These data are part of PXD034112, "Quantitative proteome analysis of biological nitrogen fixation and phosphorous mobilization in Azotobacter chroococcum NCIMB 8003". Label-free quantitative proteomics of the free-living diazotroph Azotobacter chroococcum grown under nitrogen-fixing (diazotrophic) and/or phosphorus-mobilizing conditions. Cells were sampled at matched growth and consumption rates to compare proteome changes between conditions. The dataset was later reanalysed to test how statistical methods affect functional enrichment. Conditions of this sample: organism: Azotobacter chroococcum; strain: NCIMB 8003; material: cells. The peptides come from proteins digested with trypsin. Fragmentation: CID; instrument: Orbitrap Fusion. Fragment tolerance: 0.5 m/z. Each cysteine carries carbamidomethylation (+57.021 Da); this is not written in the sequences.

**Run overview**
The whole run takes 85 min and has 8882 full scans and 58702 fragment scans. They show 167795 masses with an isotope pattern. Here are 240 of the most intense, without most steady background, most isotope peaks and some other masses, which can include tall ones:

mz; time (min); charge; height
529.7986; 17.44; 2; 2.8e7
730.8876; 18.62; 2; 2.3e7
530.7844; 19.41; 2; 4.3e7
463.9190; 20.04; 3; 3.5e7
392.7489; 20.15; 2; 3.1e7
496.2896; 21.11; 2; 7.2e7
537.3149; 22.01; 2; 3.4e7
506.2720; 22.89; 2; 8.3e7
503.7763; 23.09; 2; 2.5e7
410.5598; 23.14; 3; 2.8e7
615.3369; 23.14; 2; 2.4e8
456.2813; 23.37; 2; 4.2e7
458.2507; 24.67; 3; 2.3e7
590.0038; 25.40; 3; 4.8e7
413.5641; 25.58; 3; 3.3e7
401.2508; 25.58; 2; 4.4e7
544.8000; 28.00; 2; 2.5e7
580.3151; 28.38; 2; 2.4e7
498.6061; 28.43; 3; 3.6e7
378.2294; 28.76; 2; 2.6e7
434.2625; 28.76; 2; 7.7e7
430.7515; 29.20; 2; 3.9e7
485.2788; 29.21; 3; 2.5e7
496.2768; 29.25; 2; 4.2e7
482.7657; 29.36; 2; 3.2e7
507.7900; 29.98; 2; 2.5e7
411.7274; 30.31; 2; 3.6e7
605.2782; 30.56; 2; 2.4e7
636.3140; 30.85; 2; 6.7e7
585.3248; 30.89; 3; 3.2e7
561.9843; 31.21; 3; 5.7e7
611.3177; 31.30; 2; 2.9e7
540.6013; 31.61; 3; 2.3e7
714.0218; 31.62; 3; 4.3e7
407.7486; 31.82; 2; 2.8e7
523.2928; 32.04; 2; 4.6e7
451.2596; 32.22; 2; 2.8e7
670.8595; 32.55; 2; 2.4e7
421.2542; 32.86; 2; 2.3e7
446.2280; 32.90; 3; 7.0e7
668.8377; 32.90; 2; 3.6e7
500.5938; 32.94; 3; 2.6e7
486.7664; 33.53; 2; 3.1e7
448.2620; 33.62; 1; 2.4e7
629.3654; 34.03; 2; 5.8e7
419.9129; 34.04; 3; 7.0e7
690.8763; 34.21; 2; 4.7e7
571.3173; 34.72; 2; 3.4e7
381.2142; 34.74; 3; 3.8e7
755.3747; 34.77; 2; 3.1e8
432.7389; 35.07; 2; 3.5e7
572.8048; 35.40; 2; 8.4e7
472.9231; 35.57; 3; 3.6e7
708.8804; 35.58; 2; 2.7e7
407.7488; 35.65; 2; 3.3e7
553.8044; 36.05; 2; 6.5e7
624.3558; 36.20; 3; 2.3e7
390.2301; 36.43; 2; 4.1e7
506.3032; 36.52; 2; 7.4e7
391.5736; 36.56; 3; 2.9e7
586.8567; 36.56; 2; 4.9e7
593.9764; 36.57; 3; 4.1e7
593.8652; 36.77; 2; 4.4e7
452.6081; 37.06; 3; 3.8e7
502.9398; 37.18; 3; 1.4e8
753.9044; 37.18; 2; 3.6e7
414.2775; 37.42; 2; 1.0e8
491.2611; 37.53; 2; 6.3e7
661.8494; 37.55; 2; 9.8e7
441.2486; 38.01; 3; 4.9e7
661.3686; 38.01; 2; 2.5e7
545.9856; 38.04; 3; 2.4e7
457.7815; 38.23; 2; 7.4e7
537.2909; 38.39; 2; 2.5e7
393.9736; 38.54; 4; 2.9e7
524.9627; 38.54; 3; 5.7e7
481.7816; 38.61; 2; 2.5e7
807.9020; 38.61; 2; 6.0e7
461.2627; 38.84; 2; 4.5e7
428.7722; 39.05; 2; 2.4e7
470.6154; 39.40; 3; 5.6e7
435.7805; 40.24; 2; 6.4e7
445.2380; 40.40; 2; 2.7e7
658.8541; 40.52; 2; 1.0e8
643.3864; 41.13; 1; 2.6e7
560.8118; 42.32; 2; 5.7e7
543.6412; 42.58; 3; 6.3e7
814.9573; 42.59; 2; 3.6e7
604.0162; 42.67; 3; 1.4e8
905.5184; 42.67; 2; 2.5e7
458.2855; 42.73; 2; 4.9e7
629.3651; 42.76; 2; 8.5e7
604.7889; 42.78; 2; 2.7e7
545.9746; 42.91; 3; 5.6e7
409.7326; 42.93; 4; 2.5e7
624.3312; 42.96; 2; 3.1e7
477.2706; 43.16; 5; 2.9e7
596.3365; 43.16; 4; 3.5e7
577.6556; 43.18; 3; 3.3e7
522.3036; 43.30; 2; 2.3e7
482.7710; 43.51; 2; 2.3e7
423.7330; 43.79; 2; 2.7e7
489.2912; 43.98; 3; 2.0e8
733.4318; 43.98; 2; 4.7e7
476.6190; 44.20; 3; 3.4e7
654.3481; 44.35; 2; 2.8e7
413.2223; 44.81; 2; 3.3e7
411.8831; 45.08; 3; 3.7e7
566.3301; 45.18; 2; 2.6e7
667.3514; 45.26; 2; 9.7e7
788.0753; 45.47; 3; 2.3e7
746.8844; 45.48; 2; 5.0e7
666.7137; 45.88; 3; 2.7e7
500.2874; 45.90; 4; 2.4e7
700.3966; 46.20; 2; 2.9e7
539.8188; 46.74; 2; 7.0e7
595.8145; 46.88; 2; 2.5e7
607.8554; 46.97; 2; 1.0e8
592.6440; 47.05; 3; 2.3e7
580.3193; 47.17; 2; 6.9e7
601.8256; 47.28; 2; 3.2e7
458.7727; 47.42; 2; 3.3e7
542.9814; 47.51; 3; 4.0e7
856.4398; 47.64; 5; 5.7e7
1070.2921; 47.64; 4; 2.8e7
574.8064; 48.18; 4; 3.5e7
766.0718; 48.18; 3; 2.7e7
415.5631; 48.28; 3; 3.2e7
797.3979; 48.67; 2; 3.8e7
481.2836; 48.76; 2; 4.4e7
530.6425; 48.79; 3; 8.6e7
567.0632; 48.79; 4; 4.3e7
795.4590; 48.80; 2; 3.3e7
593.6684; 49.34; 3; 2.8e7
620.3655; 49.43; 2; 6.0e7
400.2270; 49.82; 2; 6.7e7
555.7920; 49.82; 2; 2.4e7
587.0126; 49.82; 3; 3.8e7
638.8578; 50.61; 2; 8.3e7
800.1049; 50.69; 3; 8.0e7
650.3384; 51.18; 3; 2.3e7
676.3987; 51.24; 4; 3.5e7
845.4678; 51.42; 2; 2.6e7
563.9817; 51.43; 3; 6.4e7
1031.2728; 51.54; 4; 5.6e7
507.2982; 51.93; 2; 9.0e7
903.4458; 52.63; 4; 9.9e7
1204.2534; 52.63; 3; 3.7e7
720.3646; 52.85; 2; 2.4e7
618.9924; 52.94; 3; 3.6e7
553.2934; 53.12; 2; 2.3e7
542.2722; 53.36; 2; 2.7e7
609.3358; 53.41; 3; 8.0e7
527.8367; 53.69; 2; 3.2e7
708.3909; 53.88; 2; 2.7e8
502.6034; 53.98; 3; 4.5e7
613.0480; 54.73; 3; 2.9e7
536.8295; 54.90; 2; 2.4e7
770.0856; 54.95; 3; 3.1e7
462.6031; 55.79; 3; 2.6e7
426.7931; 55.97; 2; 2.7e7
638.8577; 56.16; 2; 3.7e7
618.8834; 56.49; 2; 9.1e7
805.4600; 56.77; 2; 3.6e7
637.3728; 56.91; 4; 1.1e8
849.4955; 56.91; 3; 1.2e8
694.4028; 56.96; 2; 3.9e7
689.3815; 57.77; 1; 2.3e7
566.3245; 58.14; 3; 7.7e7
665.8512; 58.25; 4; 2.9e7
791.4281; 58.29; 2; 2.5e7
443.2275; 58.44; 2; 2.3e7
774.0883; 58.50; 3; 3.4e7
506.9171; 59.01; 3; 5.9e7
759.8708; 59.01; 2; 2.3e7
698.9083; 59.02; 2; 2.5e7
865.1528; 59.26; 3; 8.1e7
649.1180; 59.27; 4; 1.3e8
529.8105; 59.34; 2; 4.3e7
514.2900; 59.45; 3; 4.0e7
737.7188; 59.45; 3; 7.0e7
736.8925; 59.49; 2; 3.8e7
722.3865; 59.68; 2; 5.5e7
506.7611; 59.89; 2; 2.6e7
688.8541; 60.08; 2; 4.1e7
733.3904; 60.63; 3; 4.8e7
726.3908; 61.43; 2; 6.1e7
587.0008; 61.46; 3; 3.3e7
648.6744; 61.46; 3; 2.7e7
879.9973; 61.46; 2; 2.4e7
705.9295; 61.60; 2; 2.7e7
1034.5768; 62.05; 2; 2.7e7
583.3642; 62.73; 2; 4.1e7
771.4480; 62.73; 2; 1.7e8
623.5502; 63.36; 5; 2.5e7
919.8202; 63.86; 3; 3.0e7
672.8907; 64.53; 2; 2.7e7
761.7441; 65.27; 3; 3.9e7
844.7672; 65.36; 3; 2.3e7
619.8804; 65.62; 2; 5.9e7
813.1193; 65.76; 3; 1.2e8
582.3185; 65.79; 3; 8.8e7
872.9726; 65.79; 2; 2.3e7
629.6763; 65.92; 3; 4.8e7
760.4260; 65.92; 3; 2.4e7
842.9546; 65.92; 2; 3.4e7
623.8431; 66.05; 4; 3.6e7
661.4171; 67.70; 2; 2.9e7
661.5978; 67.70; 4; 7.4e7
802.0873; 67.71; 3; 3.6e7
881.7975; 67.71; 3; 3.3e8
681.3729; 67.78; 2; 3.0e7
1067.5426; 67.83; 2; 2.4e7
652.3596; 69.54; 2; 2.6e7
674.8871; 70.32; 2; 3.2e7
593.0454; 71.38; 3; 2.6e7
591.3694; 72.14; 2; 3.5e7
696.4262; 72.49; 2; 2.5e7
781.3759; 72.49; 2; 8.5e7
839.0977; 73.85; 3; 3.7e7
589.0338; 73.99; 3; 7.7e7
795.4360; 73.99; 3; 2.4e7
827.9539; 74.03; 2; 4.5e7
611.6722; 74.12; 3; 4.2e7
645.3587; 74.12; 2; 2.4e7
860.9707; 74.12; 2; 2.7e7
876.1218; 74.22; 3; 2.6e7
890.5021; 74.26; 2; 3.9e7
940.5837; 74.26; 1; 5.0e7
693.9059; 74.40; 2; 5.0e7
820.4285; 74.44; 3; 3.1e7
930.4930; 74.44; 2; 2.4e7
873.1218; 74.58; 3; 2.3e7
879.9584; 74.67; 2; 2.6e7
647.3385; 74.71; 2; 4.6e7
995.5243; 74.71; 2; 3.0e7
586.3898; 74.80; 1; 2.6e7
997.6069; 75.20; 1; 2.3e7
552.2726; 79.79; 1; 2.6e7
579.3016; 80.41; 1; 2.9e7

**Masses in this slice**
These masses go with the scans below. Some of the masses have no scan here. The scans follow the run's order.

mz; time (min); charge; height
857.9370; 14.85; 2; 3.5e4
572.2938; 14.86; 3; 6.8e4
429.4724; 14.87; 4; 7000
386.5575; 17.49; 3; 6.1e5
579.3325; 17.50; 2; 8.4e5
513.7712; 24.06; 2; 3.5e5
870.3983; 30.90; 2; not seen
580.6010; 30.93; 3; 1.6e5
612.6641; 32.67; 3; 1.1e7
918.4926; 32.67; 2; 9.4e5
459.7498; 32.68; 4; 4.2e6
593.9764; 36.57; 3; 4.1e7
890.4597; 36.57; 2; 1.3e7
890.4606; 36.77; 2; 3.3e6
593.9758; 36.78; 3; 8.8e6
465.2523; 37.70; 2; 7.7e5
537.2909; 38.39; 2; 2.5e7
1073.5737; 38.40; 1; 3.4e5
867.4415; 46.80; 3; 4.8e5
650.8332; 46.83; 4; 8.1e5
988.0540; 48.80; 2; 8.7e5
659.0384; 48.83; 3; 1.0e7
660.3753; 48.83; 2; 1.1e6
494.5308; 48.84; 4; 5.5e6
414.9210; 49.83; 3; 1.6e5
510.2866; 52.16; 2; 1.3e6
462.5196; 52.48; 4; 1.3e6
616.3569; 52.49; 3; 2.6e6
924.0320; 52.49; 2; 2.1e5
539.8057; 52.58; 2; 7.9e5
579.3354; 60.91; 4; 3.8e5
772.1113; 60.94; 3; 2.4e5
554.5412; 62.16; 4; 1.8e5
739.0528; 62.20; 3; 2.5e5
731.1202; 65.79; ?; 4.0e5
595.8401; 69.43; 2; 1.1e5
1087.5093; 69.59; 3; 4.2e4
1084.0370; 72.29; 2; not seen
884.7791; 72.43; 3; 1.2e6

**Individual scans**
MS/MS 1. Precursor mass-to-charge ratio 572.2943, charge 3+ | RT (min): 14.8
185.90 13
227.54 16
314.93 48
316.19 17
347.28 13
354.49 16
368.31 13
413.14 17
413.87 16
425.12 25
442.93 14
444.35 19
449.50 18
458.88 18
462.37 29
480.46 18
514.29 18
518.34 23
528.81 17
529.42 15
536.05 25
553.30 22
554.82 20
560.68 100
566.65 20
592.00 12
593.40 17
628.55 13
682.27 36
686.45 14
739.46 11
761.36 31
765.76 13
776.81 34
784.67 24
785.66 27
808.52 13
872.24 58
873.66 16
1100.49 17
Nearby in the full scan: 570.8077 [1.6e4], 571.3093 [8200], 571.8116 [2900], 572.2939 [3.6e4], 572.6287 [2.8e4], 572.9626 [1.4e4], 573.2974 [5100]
Candidate sequences:
  SVNRDDGQSGQGAKPAK (prob. 90%)
Labelled peaks: 872.24 b8; 314.93 y3; 682.27 y7-NH3; 425.12 y4-H2O; 784.67 b16++; 553.30 y6-H2O; 480.46 b9++; 514.29 y5; 413.14 y9-H2O++

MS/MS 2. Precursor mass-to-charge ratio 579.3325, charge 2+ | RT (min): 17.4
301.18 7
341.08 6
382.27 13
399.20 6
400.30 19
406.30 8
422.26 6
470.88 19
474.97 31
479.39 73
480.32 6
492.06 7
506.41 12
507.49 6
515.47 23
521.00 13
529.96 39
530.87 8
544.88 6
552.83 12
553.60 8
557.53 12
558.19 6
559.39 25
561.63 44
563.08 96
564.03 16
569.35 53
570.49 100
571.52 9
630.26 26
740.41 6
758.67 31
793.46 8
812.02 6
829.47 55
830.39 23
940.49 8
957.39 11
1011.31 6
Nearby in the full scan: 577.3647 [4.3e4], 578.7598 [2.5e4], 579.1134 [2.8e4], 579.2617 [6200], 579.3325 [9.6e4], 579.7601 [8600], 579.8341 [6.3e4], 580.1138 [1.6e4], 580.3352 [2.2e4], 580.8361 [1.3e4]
Candidate sequences:
  VTKAQAGHFAK (prob. 99%)
Labelled peaks: 570.49 precursor-H2O++; 479.39 y9++; 829.47 y8; 529.96 y10++; 758.67 y7; 630.26 y6; 559.39 y5; 830.39 y8 iso1; 400.30 b4; 382.27 b4-H2O; 521.00 y10-H2O++; 506.41 b10++; 957.39 y9; 793.46 b8; 940.49 b9; 301.18 a3; 740.41 y7-H2O

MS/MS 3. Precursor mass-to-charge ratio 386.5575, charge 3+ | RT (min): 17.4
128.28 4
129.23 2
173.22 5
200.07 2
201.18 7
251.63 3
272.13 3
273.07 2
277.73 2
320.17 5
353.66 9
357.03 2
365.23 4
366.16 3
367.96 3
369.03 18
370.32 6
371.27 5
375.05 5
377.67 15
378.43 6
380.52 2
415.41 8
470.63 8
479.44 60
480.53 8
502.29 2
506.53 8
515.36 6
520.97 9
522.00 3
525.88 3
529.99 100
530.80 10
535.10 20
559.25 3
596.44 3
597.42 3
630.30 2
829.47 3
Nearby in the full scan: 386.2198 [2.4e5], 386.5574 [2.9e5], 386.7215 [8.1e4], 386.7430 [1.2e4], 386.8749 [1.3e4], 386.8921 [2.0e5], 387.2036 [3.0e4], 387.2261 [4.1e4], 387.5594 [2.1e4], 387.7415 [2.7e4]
The same neutral mass as scan 2, in a different charge state and at about the same time. The peaks in common include that scan's b10++, y5, y6, y8, y9++ and y10++.
Candidate sequences:
  VTKAQAGHFAK (prob. 99%)
Labelled peaks: 529.99 y10++; 479.44 y9++; 520.97 y10-H2O++; 353.66 y10+++; 506.53 b10++; 415.41 y8++; 173.22 a2; 365.23 y3; 829.47 y8; 559.25 y5; 630.30 y6; 502.29 y4

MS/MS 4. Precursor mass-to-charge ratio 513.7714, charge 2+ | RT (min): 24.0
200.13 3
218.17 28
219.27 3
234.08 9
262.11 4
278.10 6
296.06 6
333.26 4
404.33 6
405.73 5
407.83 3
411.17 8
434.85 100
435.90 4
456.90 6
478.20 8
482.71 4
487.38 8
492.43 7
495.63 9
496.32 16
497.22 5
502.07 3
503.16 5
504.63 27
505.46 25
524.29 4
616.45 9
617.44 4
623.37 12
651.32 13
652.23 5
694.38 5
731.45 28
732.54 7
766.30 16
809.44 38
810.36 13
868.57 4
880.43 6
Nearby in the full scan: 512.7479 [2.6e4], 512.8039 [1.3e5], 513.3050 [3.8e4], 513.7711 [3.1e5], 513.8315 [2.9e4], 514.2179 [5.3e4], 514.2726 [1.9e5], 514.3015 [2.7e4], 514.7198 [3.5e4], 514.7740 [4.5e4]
Candidate sequences:
  SAHDLVADAK (prob. 99%)
Labelled peaks: 434.85 y8++; 809.44 b8; 218.17 y2; 731.45 y7; 504.63 precursor-H2O++; 496.32 a5; 810.36 b8 iso1; 623.37 b6; 616.45 y6; 411.17 b4; 732.54 y7 iso1; 296.06 b3; 278.10 b3-H2O; 880.43 b9; 404.33 y4; 694.38 b7; 617.44 y6 iso1; 524.29 b5; 333.26 y3; 868.57 y8; 200.13 y2-H2O

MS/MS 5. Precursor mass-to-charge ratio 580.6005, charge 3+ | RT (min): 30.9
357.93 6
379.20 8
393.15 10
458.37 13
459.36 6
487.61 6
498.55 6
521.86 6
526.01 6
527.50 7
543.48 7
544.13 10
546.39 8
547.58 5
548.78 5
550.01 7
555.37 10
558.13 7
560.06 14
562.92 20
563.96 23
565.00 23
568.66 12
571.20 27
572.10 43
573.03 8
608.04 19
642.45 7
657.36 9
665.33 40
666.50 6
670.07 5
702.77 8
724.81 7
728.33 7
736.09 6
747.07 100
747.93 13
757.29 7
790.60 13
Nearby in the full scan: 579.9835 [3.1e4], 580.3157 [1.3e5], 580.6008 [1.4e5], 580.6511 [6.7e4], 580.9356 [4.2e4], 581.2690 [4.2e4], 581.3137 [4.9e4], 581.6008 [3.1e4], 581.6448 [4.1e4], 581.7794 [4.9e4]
Candidate sequences:
  CSYDENTLGKNPEGR (prob. 99%)
Labelled peaks: 747.07 y13++; 572.10 y5; 665.33 y12++; 608.04 y11++; 790.60 y14++; 458.37 y4; 393.15 b3-H2O; 379.20 y7++; 573.03 y5 iso1; 757.29 y7; 543.48 y10++; 526.01 b4

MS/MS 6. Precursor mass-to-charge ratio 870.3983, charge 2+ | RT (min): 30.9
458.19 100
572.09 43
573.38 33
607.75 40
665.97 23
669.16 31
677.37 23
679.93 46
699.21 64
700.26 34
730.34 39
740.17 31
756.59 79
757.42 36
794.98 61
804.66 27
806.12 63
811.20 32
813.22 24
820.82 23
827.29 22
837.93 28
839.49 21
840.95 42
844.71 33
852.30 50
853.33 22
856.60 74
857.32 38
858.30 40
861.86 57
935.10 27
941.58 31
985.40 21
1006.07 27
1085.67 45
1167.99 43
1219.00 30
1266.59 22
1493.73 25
The same neutral mass as scan 5, in a different charge state and at about the same time. The peaks in common include scan 5's y4, y5 and y11++.
Candidate sequences:
  CSYDENTLGKNPEGR (prob. 90%)
Labelled peaks: 458.19 y4; 1085.67 y10; 572.09 y5; 607.75 y11++

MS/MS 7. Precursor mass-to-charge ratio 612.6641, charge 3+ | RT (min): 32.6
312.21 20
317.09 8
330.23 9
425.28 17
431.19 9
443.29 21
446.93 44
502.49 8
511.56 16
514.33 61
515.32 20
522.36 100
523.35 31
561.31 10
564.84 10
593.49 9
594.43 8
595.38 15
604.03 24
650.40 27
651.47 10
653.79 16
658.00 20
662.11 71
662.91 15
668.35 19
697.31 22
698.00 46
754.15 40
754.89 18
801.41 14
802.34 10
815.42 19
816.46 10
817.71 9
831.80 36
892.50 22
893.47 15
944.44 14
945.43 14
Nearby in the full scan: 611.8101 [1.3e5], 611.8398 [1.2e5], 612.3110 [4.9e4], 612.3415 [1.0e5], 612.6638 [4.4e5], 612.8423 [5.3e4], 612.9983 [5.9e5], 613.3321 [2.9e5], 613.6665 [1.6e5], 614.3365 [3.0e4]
Candidate sequences:
  SGGKIAPGFEGGQQPLHR (prob. 99%)
Labelled peaks: 522.36 y4; 662.11 y12++; 514.33 b6; 446.93 y8++; 754.15 y14++; 831.80 b17++; 523.35 y4 iso1; 650.40 y5; 892.50 y8; 697.31 y13++ or b15-H2O++; 443.29 b5; 515.32 b6 iso1; 658.00 b14++; 312.21 y2; 668.35 b8; 815.42 b9; 425.28 y3; 511.56 y9++; 893.47 y8 iso1; 944.44 b10; 816.46 b9 iso1; 651.47 y5 iso1; 330.23 b4

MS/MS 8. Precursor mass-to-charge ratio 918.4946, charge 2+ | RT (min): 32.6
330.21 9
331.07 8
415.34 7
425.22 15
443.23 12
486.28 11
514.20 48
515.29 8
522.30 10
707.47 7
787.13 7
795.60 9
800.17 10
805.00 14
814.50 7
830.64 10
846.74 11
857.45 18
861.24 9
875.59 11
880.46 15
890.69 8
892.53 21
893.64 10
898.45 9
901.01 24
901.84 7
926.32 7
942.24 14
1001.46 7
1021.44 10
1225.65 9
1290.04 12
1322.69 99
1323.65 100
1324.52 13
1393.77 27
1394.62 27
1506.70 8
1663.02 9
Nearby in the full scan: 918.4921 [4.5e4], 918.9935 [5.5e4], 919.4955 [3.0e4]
Same neutral mass as scan 7, at another charge and at about the same time. Shared peaks include scan 7's b4, b5, b6, y4 and y8.
Candidate sequences:
  SGGKIAPGFEGGQQPLHR (prob. 99%)
Labelled peaks: 1323.65 y12 iso1; 1322.69 y12; 514.20 b6; 1393.77 y13; 892.53 y8; 425.22 y3 or b5-H2O; 443.23 b5; 486.28 a6; 846.74 y16++; 522.30 y4; 1021.44 y9; 893.64 y8 iso1; 1225.65 y11; 330.21 b4; 515.29 b6 iso1; 926.32 b10-H2O; 1001.46 b11; 415.34 a5

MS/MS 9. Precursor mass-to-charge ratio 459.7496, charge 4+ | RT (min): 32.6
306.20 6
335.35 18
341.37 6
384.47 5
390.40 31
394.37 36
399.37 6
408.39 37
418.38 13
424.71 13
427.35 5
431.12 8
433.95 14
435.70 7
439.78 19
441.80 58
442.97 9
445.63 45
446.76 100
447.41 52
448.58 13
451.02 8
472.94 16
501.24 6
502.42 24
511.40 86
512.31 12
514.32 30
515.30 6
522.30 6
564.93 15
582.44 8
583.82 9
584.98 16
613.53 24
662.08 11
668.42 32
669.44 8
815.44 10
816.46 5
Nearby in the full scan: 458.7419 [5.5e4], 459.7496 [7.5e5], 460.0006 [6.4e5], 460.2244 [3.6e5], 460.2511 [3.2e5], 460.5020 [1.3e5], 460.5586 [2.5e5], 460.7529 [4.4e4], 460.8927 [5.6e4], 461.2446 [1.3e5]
Same neutral mass as scan 7, in a different charge state and at about the same time. Recurring here: that scan's b6, b8, b9, y4, y8++, y9++ and y12++.
Candidate sequences:
  SGGKIAPGFEGGQQPLHR (prob. 99%)
Labelled peaks: 446.76 y8++; 511.40 y9++; 441.80 y12+++; 408.39 b9++; 668.42 b8; 390.40 y10+++; 514.32 b6; 613.53 y11++; 502.42 y9-H2O++; 472.94 b10++; 584.98 y10++ or b13-H2O++; 564.93 y16+++; 418.38 y7++; 662.08 y12++; 815.44 b9; 583.82 y17+++; 669.44 b8 iso1; 515.30 b6 iso1; 501.24 b11++; 399.37 b9-H2O++; 341.37 y9+++; 522.30 y4; 306.20 b7++; 816.46 b9 iso1

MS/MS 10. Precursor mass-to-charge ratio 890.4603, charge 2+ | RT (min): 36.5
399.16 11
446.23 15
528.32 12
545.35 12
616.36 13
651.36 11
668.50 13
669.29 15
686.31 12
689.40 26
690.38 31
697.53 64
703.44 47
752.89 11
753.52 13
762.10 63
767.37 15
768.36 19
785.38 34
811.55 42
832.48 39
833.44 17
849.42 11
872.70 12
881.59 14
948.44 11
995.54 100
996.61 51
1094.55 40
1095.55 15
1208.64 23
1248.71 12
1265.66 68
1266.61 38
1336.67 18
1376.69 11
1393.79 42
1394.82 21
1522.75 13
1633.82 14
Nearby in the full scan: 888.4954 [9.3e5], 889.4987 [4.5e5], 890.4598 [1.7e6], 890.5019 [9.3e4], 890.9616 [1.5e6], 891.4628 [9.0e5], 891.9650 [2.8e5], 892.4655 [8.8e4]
Candidate sequences:
  SAVEGAGNVYESAQKAAK (prob. 99%)
Labelled peaks: 995.54 y9; 1265.66 y12; 697.53 y14++; 762.10 y15++; 996.61 y9 iso1; 703.44 y7; 1393.79 y14; 811.55 y16++; 1094.55 y10; 832.48 y8; 1266.61 y12 iso1; 785.38 b9; 1208.64 y11; 1394.82 y14 iso1; 768.36 b9-NH3; 1336.67 y13; 833.44 y8 iso1; 767.37 b9-H2O; 669.29 b8-NH3; 1095.55 y10 iso1; 881.59 precursor-H2O++; 1633.82 b17; 1522.75 y15; 616.36 y6; 686.31 b8; 1248.71 y12-NH3; 545.35 y5; 528.32 y5-NH3; 948.44 b10; 752.89 y15-H2O++; 1376.69 y14-NH3

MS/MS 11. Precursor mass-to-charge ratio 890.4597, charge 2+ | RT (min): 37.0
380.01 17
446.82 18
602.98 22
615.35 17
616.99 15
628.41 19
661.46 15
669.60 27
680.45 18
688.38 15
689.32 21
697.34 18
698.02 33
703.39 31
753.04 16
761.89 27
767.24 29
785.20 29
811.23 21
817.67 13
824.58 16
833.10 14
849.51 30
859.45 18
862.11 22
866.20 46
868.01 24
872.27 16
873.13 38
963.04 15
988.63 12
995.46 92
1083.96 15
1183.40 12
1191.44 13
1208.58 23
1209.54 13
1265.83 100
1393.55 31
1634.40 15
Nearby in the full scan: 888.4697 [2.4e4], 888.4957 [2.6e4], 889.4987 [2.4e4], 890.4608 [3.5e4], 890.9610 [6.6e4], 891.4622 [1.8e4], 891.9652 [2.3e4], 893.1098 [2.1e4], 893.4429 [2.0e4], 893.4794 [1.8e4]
The same precursor as scan 10. Recurring here: scan 10's y7, y9, y11, y12, y14, y14++, y15++ and y16++.
Candidate sequences:
  SAVEGAGNVYESAQKAAK (prob. 90%)
Labelled peaks: 1265.83 y12; 995.46 y9; 703.39 y7; 1393.55 y14; 767.24 b9-H2O; 785.20 b9; 761.89 y15++; 1208.58 y11; 811.23 y16++; 697.34 y14++; 753.04 y15-H2O++; 688.38 y14-H2O++; 1209.54 y11 iso1

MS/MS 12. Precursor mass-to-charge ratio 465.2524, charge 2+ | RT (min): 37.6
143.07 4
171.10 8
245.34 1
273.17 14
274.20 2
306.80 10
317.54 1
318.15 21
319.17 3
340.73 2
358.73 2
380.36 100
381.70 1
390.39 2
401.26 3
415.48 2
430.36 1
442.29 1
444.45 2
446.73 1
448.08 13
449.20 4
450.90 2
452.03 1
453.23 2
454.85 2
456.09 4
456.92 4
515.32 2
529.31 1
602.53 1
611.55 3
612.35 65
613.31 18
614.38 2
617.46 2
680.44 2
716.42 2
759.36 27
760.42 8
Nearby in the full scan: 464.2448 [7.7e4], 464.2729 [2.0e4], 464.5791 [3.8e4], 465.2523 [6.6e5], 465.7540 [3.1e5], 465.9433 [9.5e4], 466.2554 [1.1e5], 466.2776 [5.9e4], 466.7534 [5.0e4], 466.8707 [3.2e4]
Candidate sequences:
  AVFPNPER (prob. 98%)
Labelled peaks: 380.36 y6++; 612.35 y5; 759.36 y6; 318.15 b3; 613.31 y5 iso1; 306.80 y5++; 760.42 y6 iso1; 171.10 b2; 143.07 a2; 401.26 y3; 529.31 b5

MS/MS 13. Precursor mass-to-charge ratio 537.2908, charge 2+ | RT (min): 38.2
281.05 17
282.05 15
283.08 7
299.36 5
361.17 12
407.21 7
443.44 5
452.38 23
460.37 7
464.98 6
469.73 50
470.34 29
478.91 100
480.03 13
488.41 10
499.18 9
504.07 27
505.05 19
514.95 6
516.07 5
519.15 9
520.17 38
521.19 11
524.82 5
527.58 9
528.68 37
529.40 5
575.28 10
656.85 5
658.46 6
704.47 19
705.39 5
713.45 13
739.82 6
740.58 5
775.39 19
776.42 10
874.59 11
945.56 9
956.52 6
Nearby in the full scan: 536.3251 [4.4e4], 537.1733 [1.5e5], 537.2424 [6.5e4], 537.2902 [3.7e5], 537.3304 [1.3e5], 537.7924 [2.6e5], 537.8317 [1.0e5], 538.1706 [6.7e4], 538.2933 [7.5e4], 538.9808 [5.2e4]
Candidate sequences:
  GLQAEDVSRV (prob. 99%)
Labelled peaks: 478.91 b9++; 528.68 precursor-H2O++; 452.38 y8++; 775.39 y7; 704.47 y6; 281.05 b3-H2O; 713.45 b7; 361.17 y3; 575.28 y5; 776.42 y7 iso1; 499.18 b5; 460.37 y4; 956.52 b9; 705.39 y6 iso1; 299.36 b3

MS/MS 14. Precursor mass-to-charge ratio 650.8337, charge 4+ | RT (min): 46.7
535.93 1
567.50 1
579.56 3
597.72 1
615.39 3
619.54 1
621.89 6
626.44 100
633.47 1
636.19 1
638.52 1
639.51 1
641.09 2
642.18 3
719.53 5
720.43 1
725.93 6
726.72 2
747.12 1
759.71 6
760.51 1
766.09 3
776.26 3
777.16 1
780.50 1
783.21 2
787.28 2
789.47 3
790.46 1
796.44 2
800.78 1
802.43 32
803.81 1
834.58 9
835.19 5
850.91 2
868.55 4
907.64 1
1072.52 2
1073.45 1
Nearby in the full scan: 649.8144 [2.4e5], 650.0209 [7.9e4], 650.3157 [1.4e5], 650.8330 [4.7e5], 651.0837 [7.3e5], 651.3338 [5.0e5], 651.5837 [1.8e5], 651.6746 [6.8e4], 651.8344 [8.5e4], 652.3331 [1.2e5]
Candidate sequences:
  VPGATPERFDEIANQAKEGCPVSK (prob. 90%)
Labelled peaks: 802.43 y22+++; 834.58 y23+++; 759.71 y20+++; 725.93 y19+++; 776.26 y7; 766.09 y14++; 777.16 y7 iso1

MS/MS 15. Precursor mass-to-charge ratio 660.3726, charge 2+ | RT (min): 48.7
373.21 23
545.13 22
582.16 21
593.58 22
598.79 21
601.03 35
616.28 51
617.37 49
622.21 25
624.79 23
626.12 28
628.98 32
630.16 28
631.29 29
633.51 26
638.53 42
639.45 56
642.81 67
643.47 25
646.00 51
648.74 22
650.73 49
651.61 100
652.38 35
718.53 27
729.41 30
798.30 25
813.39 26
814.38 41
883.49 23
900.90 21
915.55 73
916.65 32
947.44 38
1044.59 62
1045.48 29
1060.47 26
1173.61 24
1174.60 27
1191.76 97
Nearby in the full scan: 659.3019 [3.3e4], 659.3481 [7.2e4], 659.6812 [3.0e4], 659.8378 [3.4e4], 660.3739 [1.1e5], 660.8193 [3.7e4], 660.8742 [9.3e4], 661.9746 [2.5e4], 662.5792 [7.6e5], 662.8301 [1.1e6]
Candidate sequences:
  KFEGEIGADLIK (prob. 99%)
Labelled peaks: 651.61 precursor-H2O++; 1191.76 y11; 915.55 y9; 1044.59 y10; 616.28 y6; 814.38 b8-H2O; 947.44 b9; 916.65 y9 iso1; 729.41 y7; 1045.48 y10 iso1; 1174.60 y11-NH3; 1060.47 b10; 1173.61 b11; 373.21 y3

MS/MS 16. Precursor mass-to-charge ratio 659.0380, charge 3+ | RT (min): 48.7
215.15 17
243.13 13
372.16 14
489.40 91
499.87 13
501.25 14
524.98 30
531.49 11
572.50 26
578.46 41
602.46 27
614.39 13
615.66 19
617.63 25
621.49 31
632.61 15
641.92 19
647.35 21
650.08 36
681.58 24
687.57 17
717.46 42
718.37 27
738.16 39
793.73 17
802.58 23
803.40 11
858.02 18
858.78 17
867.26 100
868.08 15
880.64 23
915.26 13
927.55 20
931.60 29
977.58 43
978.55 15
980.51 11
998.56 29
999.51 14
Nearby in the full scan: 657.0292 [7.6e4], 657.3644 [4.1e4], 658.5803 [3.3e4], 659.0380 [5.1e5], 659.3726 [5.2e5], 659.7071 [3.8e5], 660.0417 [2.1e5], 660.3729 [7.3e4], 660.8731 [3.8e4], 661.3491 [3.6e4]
Candidate sequences:
  IEEELKGKAPYDASALLK (prob. 99%)
Labelled peaks: 867.26 y16++; 489.40 y9++; 977.58 y9; 717.46 y7; 578.46 y16+++; 738.16 y14++; 524.98 y10++; 998.56 b9; 931.60 y17++; 602.46 y6; 617.63 y12++; 681.58 y13++; 802.58 y15++; 880.64 y8; 927.55 b8; 687.57 b12++; 215.15 a2; 978.55 y9 iso1; 999.51 b9 iso1; 501.25 b4; 372.16 b3; 499.87 b9++; 243.13 b2; 915.26 b17++; 614.39 b5; 531.49 y5

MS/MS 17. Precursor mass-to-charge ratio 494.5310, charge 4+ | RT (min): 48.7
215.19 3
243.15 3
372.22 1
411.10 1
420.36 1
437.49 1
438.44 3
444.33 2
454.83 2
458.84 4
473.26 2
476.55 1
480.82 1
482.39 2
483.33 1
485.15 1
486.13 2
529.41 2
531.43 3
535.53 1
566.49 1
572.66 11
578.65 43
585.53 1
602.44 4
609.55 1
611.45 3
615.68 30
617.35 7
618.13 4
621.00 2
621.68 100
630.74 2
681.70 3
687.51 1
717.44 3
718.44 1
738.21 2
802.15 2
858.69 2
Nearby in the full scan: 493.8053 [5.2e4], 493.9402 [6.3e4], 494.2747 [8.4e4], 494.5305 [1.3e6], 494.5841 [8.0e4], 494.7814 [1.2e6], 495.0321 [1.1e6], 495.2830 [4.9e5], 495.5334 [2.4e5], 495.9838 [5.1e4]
The same neutral mass as scan 16, in a different charge state and at about the same time. Recurring here: that scan's y5, y6, y7, y12++, y13++ and y16+++.
Candidate sequences:
  IEEELKGKAPYDASALLK (prob. 99%)
Labelled peaks: 621.68 y17+++; 578.65 y16+++; 615.68 y17-H2O+++ or y17-NH3+++; 572.66 b16+++ or y16-H2O+++; 617.35 y12++; 602.44 y6; 215.19 a2; 531.43 y5; 717.44 y7; 681.70 y13++; 718.44 y7 iso1

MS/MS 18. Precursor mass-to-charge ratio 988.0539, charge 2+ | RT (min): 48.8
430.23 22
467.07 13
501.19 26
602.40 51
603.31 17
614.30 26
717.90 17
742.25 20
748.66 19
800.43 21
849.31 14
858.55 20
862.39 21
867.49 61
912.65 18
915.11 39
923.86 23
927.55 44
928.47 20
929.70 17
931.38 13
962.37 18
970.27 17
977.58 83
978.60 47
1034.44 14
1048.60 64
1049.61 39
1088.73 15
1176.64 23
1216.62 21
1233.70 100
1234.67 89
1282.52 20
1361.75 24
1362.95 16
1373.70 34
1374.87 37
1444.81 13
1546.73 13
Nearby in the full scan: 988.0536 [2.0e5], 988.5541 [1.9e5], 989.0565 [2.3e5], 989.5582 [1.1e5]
The same neutral mass as scan 16, at another charge and at about the same time. Recurring here: that scan's b4, b5, b8, b17++, y6 and y9.
Candidate sequences:
  IEEELKGKAPYDASALLK (prob. 99%)
Labelled peaks: 1233.70 y12; 1234.67 y12 iso1; 977.58 y9; 1048.60 y10; 602.40 y6; 978.60 y9 iso1; 927.55 b8; 915.11 b17++; 1049.61 y10 iso1; 1374.87 b12 iso1; 1373.70 b12; 614.30 b5; 501.19 b4; 1361.75 y13; 1176.64 y11; 1216.62 y12-NH3; 862.39 y8-H2O; 742.25 b6; 928.47 b8 iso1; 603.31 y6 iso1; 1444.81 b13

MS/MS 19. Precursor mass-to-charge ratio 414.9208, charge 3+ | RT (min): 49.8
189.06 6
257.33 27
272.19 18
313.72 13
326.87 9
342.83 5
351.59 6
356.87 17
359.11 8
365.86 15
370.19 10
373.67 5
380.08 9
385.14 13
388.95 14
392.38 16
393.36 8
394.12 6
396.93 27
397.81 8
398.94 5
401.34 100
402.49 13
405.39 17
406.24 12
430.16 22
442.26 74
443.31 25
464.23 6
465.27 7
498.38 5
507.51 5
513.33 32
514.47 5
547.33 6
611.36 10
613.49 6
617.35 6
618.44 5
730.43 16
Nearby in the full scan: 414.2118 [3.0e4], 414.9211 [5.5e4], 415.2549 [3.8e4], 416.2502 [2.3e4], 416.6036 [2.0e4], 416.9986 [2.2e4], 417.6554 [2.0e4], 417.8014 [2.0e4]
Candidate sequences:
  YRVPTIAGLPR (prob. 85%)
Labelled peaks: 401.34 b7++; 442.26 y4; 513.33 y5; 257.33 y5++; 443.31 y4 iso1; 430.16 b8++; 272.19 y2; 356.87 b6-H2O++; 730.43 b6; 392.38 b7-H2O++; 365.86 b6++; 313.72 y6++; 385.14 y3; 617.35 b5; 514.47 y5 iso1; 498.38 b4-H2O

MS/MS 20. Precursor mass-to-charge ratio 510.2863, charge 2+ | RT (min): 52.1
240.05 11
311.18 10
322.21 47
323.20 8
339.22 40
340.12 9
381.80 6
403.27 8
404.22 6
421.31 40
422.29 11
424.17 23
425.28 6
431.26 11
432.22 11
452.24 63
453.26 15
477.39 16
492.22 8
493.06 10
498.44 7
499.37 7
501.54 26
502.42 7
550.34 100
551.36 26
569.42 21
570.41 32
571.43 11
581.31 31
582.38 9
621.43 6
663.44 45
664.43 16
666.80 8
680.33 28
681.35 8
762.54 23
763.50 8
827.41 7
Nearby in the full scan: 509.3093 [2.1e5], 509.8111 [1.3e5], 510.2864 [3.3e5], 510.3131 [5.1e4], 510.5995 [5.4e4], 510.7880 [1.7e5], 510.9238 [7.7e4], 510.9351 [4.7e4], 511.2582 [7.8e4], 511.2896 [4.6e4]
Candidate sequences:
  EQVIEVFR (prob. 98%)
Labelled peaks: 550.34 y4; 452.24 b4-H2O; 322.21 y2; 663.44 y5; 339.22 b3-H2O; 421.31 y3; 581.31 b5-H2O; 680.33 b6-H2O; 551.36 y4 iso1; 501.54 precursor-H2O++; 762.54 y6; 664.43 y5 iso1; 240.05 b2-H2O; 422.29 y3 iso1; 582.38 b5-H2O iso1; 403.27 y3-H2O; 763.50 y6 iso1; 827.41 b7-H2O; 381.80 y6++

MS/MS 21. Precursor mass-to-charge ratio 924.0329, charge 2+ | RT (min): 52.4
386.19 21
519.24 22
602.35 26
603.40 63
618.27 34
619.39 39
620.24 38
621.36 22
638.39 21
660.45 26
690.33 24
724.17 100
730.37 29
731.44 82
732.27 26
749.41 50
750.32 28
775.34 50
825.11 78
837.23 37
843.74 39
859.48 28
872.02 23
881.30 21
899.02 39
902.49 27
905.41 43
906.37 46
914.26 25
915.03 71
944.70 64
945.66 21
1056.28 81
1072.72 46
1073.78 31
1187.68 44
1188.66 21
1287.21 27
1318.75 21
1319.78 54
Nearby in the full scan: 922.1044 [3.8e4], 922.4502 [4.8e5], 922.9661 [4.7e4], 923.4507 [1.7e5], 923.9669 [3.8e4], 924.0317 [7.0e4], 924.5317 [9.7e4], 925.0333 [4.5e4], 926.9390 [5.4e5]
Candidate sequences:
  VVSDKMDKTITVLIER (prob. 99%)
Labelled peaks: 724.17 y12++; 825.11 y14++; 915.03 precursor-H2O++; 944.70 y8; 775.34 b7; 1072.72 y9; 1187.68 y10; 843.74 y7; 837.23 b15++; 1073.78 y9 iso1; 730.37 y6; 660.45 b6; 945.66 y8 iso1; 1318.75 y11; 1188.66 y10 iso1

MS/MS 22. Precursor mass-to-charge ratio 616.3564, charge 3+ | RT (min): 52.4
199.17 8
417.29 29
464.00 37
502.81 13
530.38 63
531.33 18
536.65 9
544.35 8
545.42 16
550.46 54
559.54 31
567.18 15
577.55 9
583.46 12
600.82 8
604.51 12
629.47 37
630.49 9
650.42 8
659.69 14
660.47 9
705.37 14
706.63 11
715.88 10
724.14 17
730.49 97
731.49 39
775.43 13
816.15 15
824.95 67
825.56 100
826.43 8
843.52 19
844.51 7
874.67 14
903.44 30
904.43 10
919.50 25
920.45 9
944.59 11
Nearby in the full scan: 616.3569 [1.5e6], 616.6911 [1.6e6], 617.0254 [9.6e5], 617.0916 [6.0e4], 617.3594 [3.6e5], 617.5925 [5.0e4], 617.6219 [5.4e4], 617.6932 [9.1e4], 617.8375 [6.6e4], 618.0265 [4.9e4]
The same neutral mass as scan 21, at another charge and at about the same time. Shared peaks include scan 21's b7, y6, y7, y8, y12++ and y14++.
Candidate sequences:
  VVSDKMDKTITVLIER (prob. 99%)
Labelled peaks: 730.49 y6; 824.95 y14++; 530.38 y4; 550.46 y14+++ or b10-H2O++; 731.49 y6 iso1; 464.00 y8-H2O++; 629.47 y5; 559.54 b10++; 903.44 b8; 417.29 y3; 843.52 y7; 531.33 y4 iso1; 724.14 y12++; 816.15 y14-H2O++; 874.67 y15++; 659.69 b12++ or y11++; 502.81 b9++; 775.43 b7; 583.46 y15+++; 944.59 y8; 904.43 b8 iso1; 715.88 b13++; 630.49 y5 iso1; 650.42 b12-H2O++; 199.17 b2; 600.82 b11-H2O++; 844.51 y7 iso1

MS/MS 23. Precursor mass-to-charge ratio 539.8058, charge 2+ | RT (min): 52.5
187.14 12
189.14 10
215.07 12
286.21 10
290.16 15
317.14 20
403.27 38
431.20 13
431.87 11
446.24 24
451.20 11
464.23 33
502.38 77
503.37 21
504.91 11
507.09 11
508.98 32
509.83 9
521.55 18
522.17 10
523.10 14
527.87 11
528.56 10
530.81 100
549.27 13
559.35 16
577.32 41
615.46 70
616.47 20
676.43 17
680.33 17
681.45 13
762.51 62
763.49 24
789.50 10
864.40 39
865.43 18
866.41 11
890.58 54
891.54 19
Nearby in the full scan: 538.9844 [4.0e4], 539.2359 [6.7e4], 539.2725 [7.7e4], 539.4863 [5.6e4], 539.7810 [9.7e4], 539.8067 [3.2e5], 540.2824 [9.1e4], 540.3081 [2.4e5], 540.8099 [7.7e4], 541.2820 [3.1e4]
Candidate sequences:
  TSGAFIVIDR (prob. 99%)
Labelled peaks: 530.81 precursor-H2O++; 502.38 y4; 615.46 y5; 762.51 y6; 890.58 y8; 577.32 b6; 403.27 y3; 464.23 b5; 446.24 b5-H2O; 763.49 y6 iso1; 503.37 y4 iso1; 317.14 b4; 616.47 y5 iso1; 891.54 y8 iso1; 676.43 b7; 559.35 b6-H2O; 290.16 y2; 189.14 b2; 789.50 b8

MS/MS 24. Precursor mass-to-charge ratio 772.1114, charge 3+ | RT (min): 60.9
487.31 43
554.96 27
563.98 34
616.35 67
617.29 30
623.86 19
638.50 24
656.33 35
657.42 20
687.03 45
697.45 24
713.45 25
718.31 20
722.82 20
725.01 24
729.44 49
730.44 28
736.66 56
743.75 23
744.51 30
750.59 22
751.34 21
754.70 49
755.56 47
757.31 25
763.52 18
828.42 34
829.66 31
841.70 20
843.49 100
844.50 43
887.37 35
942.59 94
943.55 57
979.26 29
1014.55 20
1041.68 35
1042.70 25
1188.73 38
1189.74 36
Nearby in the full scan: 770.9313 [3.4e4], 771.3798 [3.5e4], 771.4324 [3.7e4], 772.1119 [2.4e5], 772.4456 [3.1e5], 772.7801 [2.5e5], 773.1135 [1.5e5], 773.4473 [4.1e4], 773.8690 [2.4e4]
Candidate sequences:
  AANTGKIGDGKIFVVNLEQAIR (prob. 99%)
Labelled peaks: 843.49 y7; 942.59 y8; 616.35 y5; 943.55 y8 iso1; 736.66 b15++; 729.44 y6; 687.03 b14++ or y19+++; 487.31 y4; 844.50 y7 iso1; 1188.73 y10; 656.33 b7; 1041.68 y9; 828.42 b9; 563.98 b12++; 617.29 y5 iso1; 979.26 y18++; 730.44 y6 iso1; 554.96 b12-H2O++; 713.45 b8; 1042.70 y9 iso1; 725.01 y20+++; 657.42 b7 iso1

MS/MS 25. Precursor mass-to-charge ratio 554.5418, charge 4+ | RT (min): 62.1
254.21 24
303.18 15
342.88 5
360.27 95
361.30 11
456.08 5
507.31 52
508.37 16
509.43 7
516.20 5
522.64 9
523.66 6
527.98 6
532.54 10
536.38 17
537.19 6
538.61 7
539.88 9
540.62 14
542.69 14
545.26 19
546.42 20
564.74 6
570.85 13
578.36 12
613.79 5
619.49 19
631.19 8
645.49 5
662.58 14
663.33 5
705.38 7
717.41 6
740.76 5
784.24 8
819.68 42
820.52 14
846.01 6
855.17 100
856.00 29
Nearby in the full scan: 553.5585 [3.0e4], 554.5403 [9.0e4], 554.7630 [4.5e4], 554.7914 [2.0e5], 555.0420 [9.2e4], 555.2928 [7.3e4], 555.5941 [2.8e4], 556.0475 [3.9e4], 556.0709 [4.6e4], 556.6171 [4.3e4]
Candidate sequences:
  TEGLKQALDKYGFDAAFGGAR (prob. 90%)
Labelled peaks: 855.17 b16++; 360.27 y4; 507.31 y5; 819.68 b15++; 254.21 y5++; 619.49 b17+++; 508.37 y5 iso1; 303.18 y3; 542.69 b10++; 662.58 y19+++; 578.36 y6; 361.30 y4 iso1; 784.24 b14++; 717.41 b13-H2O++; 846.01 b16-H2O++

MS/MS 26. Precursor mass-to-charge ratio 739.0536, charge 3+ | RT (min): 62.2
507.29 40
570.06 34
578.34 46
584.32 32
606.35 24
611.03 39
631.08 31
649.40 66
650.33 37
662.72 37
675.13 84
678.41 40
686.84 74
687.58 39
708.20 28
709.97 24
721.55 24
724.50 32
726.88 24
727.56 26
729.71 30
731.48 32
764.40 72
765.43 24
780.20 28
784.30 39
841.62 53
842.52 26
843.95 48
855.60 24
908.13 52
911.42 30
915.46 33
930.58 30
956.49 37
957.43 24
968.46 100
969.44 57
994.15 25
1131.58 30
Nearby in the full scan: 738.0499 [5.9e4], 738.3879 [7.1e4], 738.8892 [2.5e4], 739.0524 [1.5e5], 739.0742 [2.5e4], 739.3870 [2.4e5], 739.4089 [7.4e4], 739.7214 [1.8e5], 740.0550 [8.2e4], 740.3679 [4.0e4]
The same neutral mass as scan 25, in a different charge state and at about the same time. Recurring here: scan 25's b14++, y5, y6 and y19+++.
Candidate sequences:
  TEGLKQALDKYGFDAAFGGAR (prob. 99%)
Labelled peaks: 968.46 y10; 764.40 y8; 649.40 y7; 969.44 y10 iso1; 841.62 b8; 908.13 y17++; 843.95 y16++; 578.34 y6; 507.29 y5; 784.30 b14++; 956.49 b9; 662.72 y19+++; 650.33 y7 iso1; 911.42 y9; 1131.58 y11; 780.20 y15++; 842.52 b8 iso1; 957.43 b9 iso1; 765.43 y8 iso1

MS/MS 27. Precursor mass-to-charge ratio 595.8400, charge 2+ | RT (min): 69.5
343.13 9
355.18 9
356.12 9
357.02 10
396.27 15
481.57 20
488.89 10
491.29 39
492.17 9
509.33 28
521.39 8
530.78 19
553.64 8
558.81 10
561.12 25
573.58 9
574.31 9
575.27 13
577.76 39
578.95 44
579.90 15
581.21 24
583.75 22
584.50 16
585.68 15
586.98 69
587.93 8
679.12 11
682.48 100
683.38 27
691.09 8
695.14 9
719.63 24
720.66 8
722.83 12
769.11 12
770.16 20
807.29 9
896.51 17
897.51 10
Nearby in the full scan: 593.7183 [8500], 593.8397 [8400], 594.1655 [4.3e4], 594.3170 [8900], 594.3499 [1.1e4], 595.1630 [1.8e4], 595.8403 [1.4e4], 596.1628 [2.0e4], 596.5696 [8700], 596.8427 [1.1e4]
Candidate sequences:
  FFTLPEIPAR (prob. 70%)
Labelled peaks: 682.48 y6; 586.98 precursor-H2O++; 491.29 b4-H2O; 509.33 b4; 683.38 y6 iso1; 896.51 y8; 396.27 b3; 897.51 y8 iso1; 492.17 b4-H2O iso1; 343.13 y3

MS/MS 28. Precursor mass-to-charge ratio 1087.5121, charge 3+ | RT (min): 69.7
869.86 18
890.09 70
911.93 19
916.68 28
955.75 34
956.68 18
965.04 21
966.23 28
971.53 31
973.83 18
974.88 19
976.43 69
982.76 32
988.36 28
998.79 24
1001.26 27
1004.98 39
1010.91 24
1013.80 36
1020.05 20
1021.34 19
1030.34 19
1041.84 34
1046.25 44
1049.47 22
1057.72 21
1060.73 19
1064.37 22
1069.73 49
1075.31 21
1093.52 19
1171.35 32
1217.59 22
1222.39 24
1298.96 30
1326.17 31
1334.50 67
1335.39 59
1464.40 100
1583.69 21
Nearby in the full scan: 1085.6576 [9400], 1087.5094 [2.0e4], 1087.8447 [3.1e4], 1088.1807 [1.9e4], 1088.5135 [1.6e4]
Candidate sequences: unknown

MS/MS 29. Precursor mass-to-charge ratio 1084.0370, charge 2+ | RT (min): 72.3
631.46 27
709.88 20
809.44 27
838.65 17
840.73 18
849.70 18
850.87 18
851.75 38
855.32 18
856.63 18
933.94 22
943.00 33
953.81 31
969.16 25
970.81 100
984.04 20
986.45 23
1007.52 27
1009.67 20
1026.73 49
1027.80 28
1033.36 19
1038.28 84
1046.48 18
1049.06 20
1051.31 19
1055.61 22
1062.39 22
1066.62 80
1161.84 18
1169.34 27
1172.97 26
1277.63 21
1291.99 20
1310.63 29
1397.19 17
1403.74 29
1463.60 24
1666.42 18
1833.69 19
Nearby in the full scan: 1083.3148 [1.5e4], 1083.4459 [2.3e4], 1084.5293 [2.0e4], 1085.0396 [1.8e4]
Candidate sequences: unidentified

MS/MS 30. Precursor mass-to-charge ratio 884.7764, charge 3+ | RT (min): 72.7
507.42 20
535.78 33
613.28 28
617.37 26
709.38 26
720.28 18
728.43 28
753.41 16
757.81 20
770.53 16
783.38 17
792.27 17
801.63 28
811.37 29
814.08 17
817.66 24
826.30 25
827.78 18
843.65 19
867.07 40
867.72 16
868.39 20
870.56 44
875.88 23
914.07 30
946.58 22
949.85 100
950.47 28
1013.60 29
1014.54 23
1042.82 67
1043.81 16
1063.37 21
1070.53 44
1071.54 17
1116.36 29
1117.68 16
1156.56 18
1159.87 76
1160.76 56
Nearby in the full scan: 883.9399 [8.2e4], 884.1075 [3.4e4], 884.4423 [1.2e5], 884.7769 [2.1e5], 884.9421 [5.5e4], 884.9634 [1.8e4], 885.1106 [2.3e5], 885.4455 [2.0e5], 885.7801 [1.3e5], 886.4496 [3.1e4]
Candidate sequences:
  NGYSFWAAQNRDTAGPDALSLLER (prob. 99%)
Labelled peaks: 949.85 y18++; 1159.87 y21++; 1042.82 y19++; 1070.53 y10; 535.78 y10++; 914.07 y17++; 811.37 b15-H2O++; 1013.60 y9; 1116.36 y20++; 801.63 y7; 617.37 y5; 826.30 b7; 1014.54 y9 iso1; 757.81 y14++; 507.42 y9++; 1071.54 y10 iso1; 792.27 b14++

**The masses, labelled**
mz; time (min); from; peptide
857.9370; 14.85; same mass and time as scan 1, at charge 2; SVNRDDGQSGQGAKPAK
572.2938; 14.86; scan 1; SVNRDDGQSGQGAKPAK
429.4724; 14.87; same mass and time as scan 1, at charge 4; SVNRDDGQSGQGAKPAK
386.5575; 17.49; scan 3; VTKAQAGHFAK
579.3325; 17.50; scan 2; VTKAQAGHFAK
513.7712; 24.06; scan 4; SAHDLVADAK
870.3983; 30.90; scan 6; CSYDENTLGKNPEGR
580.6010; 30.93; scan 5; CSYDENTLGKNPEGR
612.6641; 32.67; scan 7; SGGKIAPGFEGGQQPLHR
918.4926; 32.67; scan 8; SGGKIAPGFEGGQQPLHR
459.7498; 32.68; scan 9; SGGKIAPGFEGGQQPLHR
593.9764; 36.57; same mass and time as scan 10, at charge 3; SAVEGAGNVYESAQKAAK
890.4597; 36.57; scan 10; SAVEGAGNVYESAQKAAK
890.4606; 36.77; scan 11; SAVEGAGNVYESAQKAAK
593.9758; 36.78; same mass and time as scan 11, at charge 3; SAVEGAGNVYESAQKAAK
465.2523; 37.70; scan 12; AVFPNPER
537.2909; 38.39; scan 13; GLQAEDVSRV
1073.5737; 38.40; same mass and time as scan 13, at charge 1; GLQAEDVSRV
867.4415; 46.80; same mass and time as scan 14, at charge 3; VPGATPERFDEIANQAKEGCPVSK
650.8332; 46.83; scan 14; VPGATPERFDEIANQAKEGCPVSK
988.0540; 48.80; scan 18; IEEELKGKAPYDASALLK
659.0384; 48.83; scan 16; IEEELKGKAPYDASALLK
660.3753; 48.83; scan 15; KFEGEIGADLIK
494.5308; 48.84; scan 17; IEEELKGKAPYDASALLK
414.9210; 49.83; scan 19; YRVPTIAGLPR
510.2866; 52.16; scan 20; EQVIEVFR
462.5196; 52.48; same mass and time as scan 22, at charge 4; VVSDKMDKTITVLIER
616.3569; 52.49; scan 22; VVSDKMDKTITVLIER
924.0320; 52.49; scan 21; VVSDKMDKTITVLIER
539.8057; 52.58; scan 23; TSGAFIVIDR
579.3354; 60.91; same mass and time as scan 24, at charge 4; AANTGKIGDGKIFVVNLEQAIR
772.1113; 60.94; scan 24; AANTGKIGDGKIFVVNLEQAIR
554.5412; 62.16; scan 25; TEGLKQALDKYGFDAAFGGAR
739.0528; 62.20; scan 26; TEGLKQALDKYGFDAAFGGAR
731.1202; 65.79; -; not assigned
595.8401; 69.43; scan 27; FFTLPEIPAR (uncertain)
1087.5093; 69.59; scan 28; not assigned
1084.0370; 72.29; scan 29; not assigned
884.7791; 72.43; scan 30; NGYSFWAAQNRDTAGPDALSLLER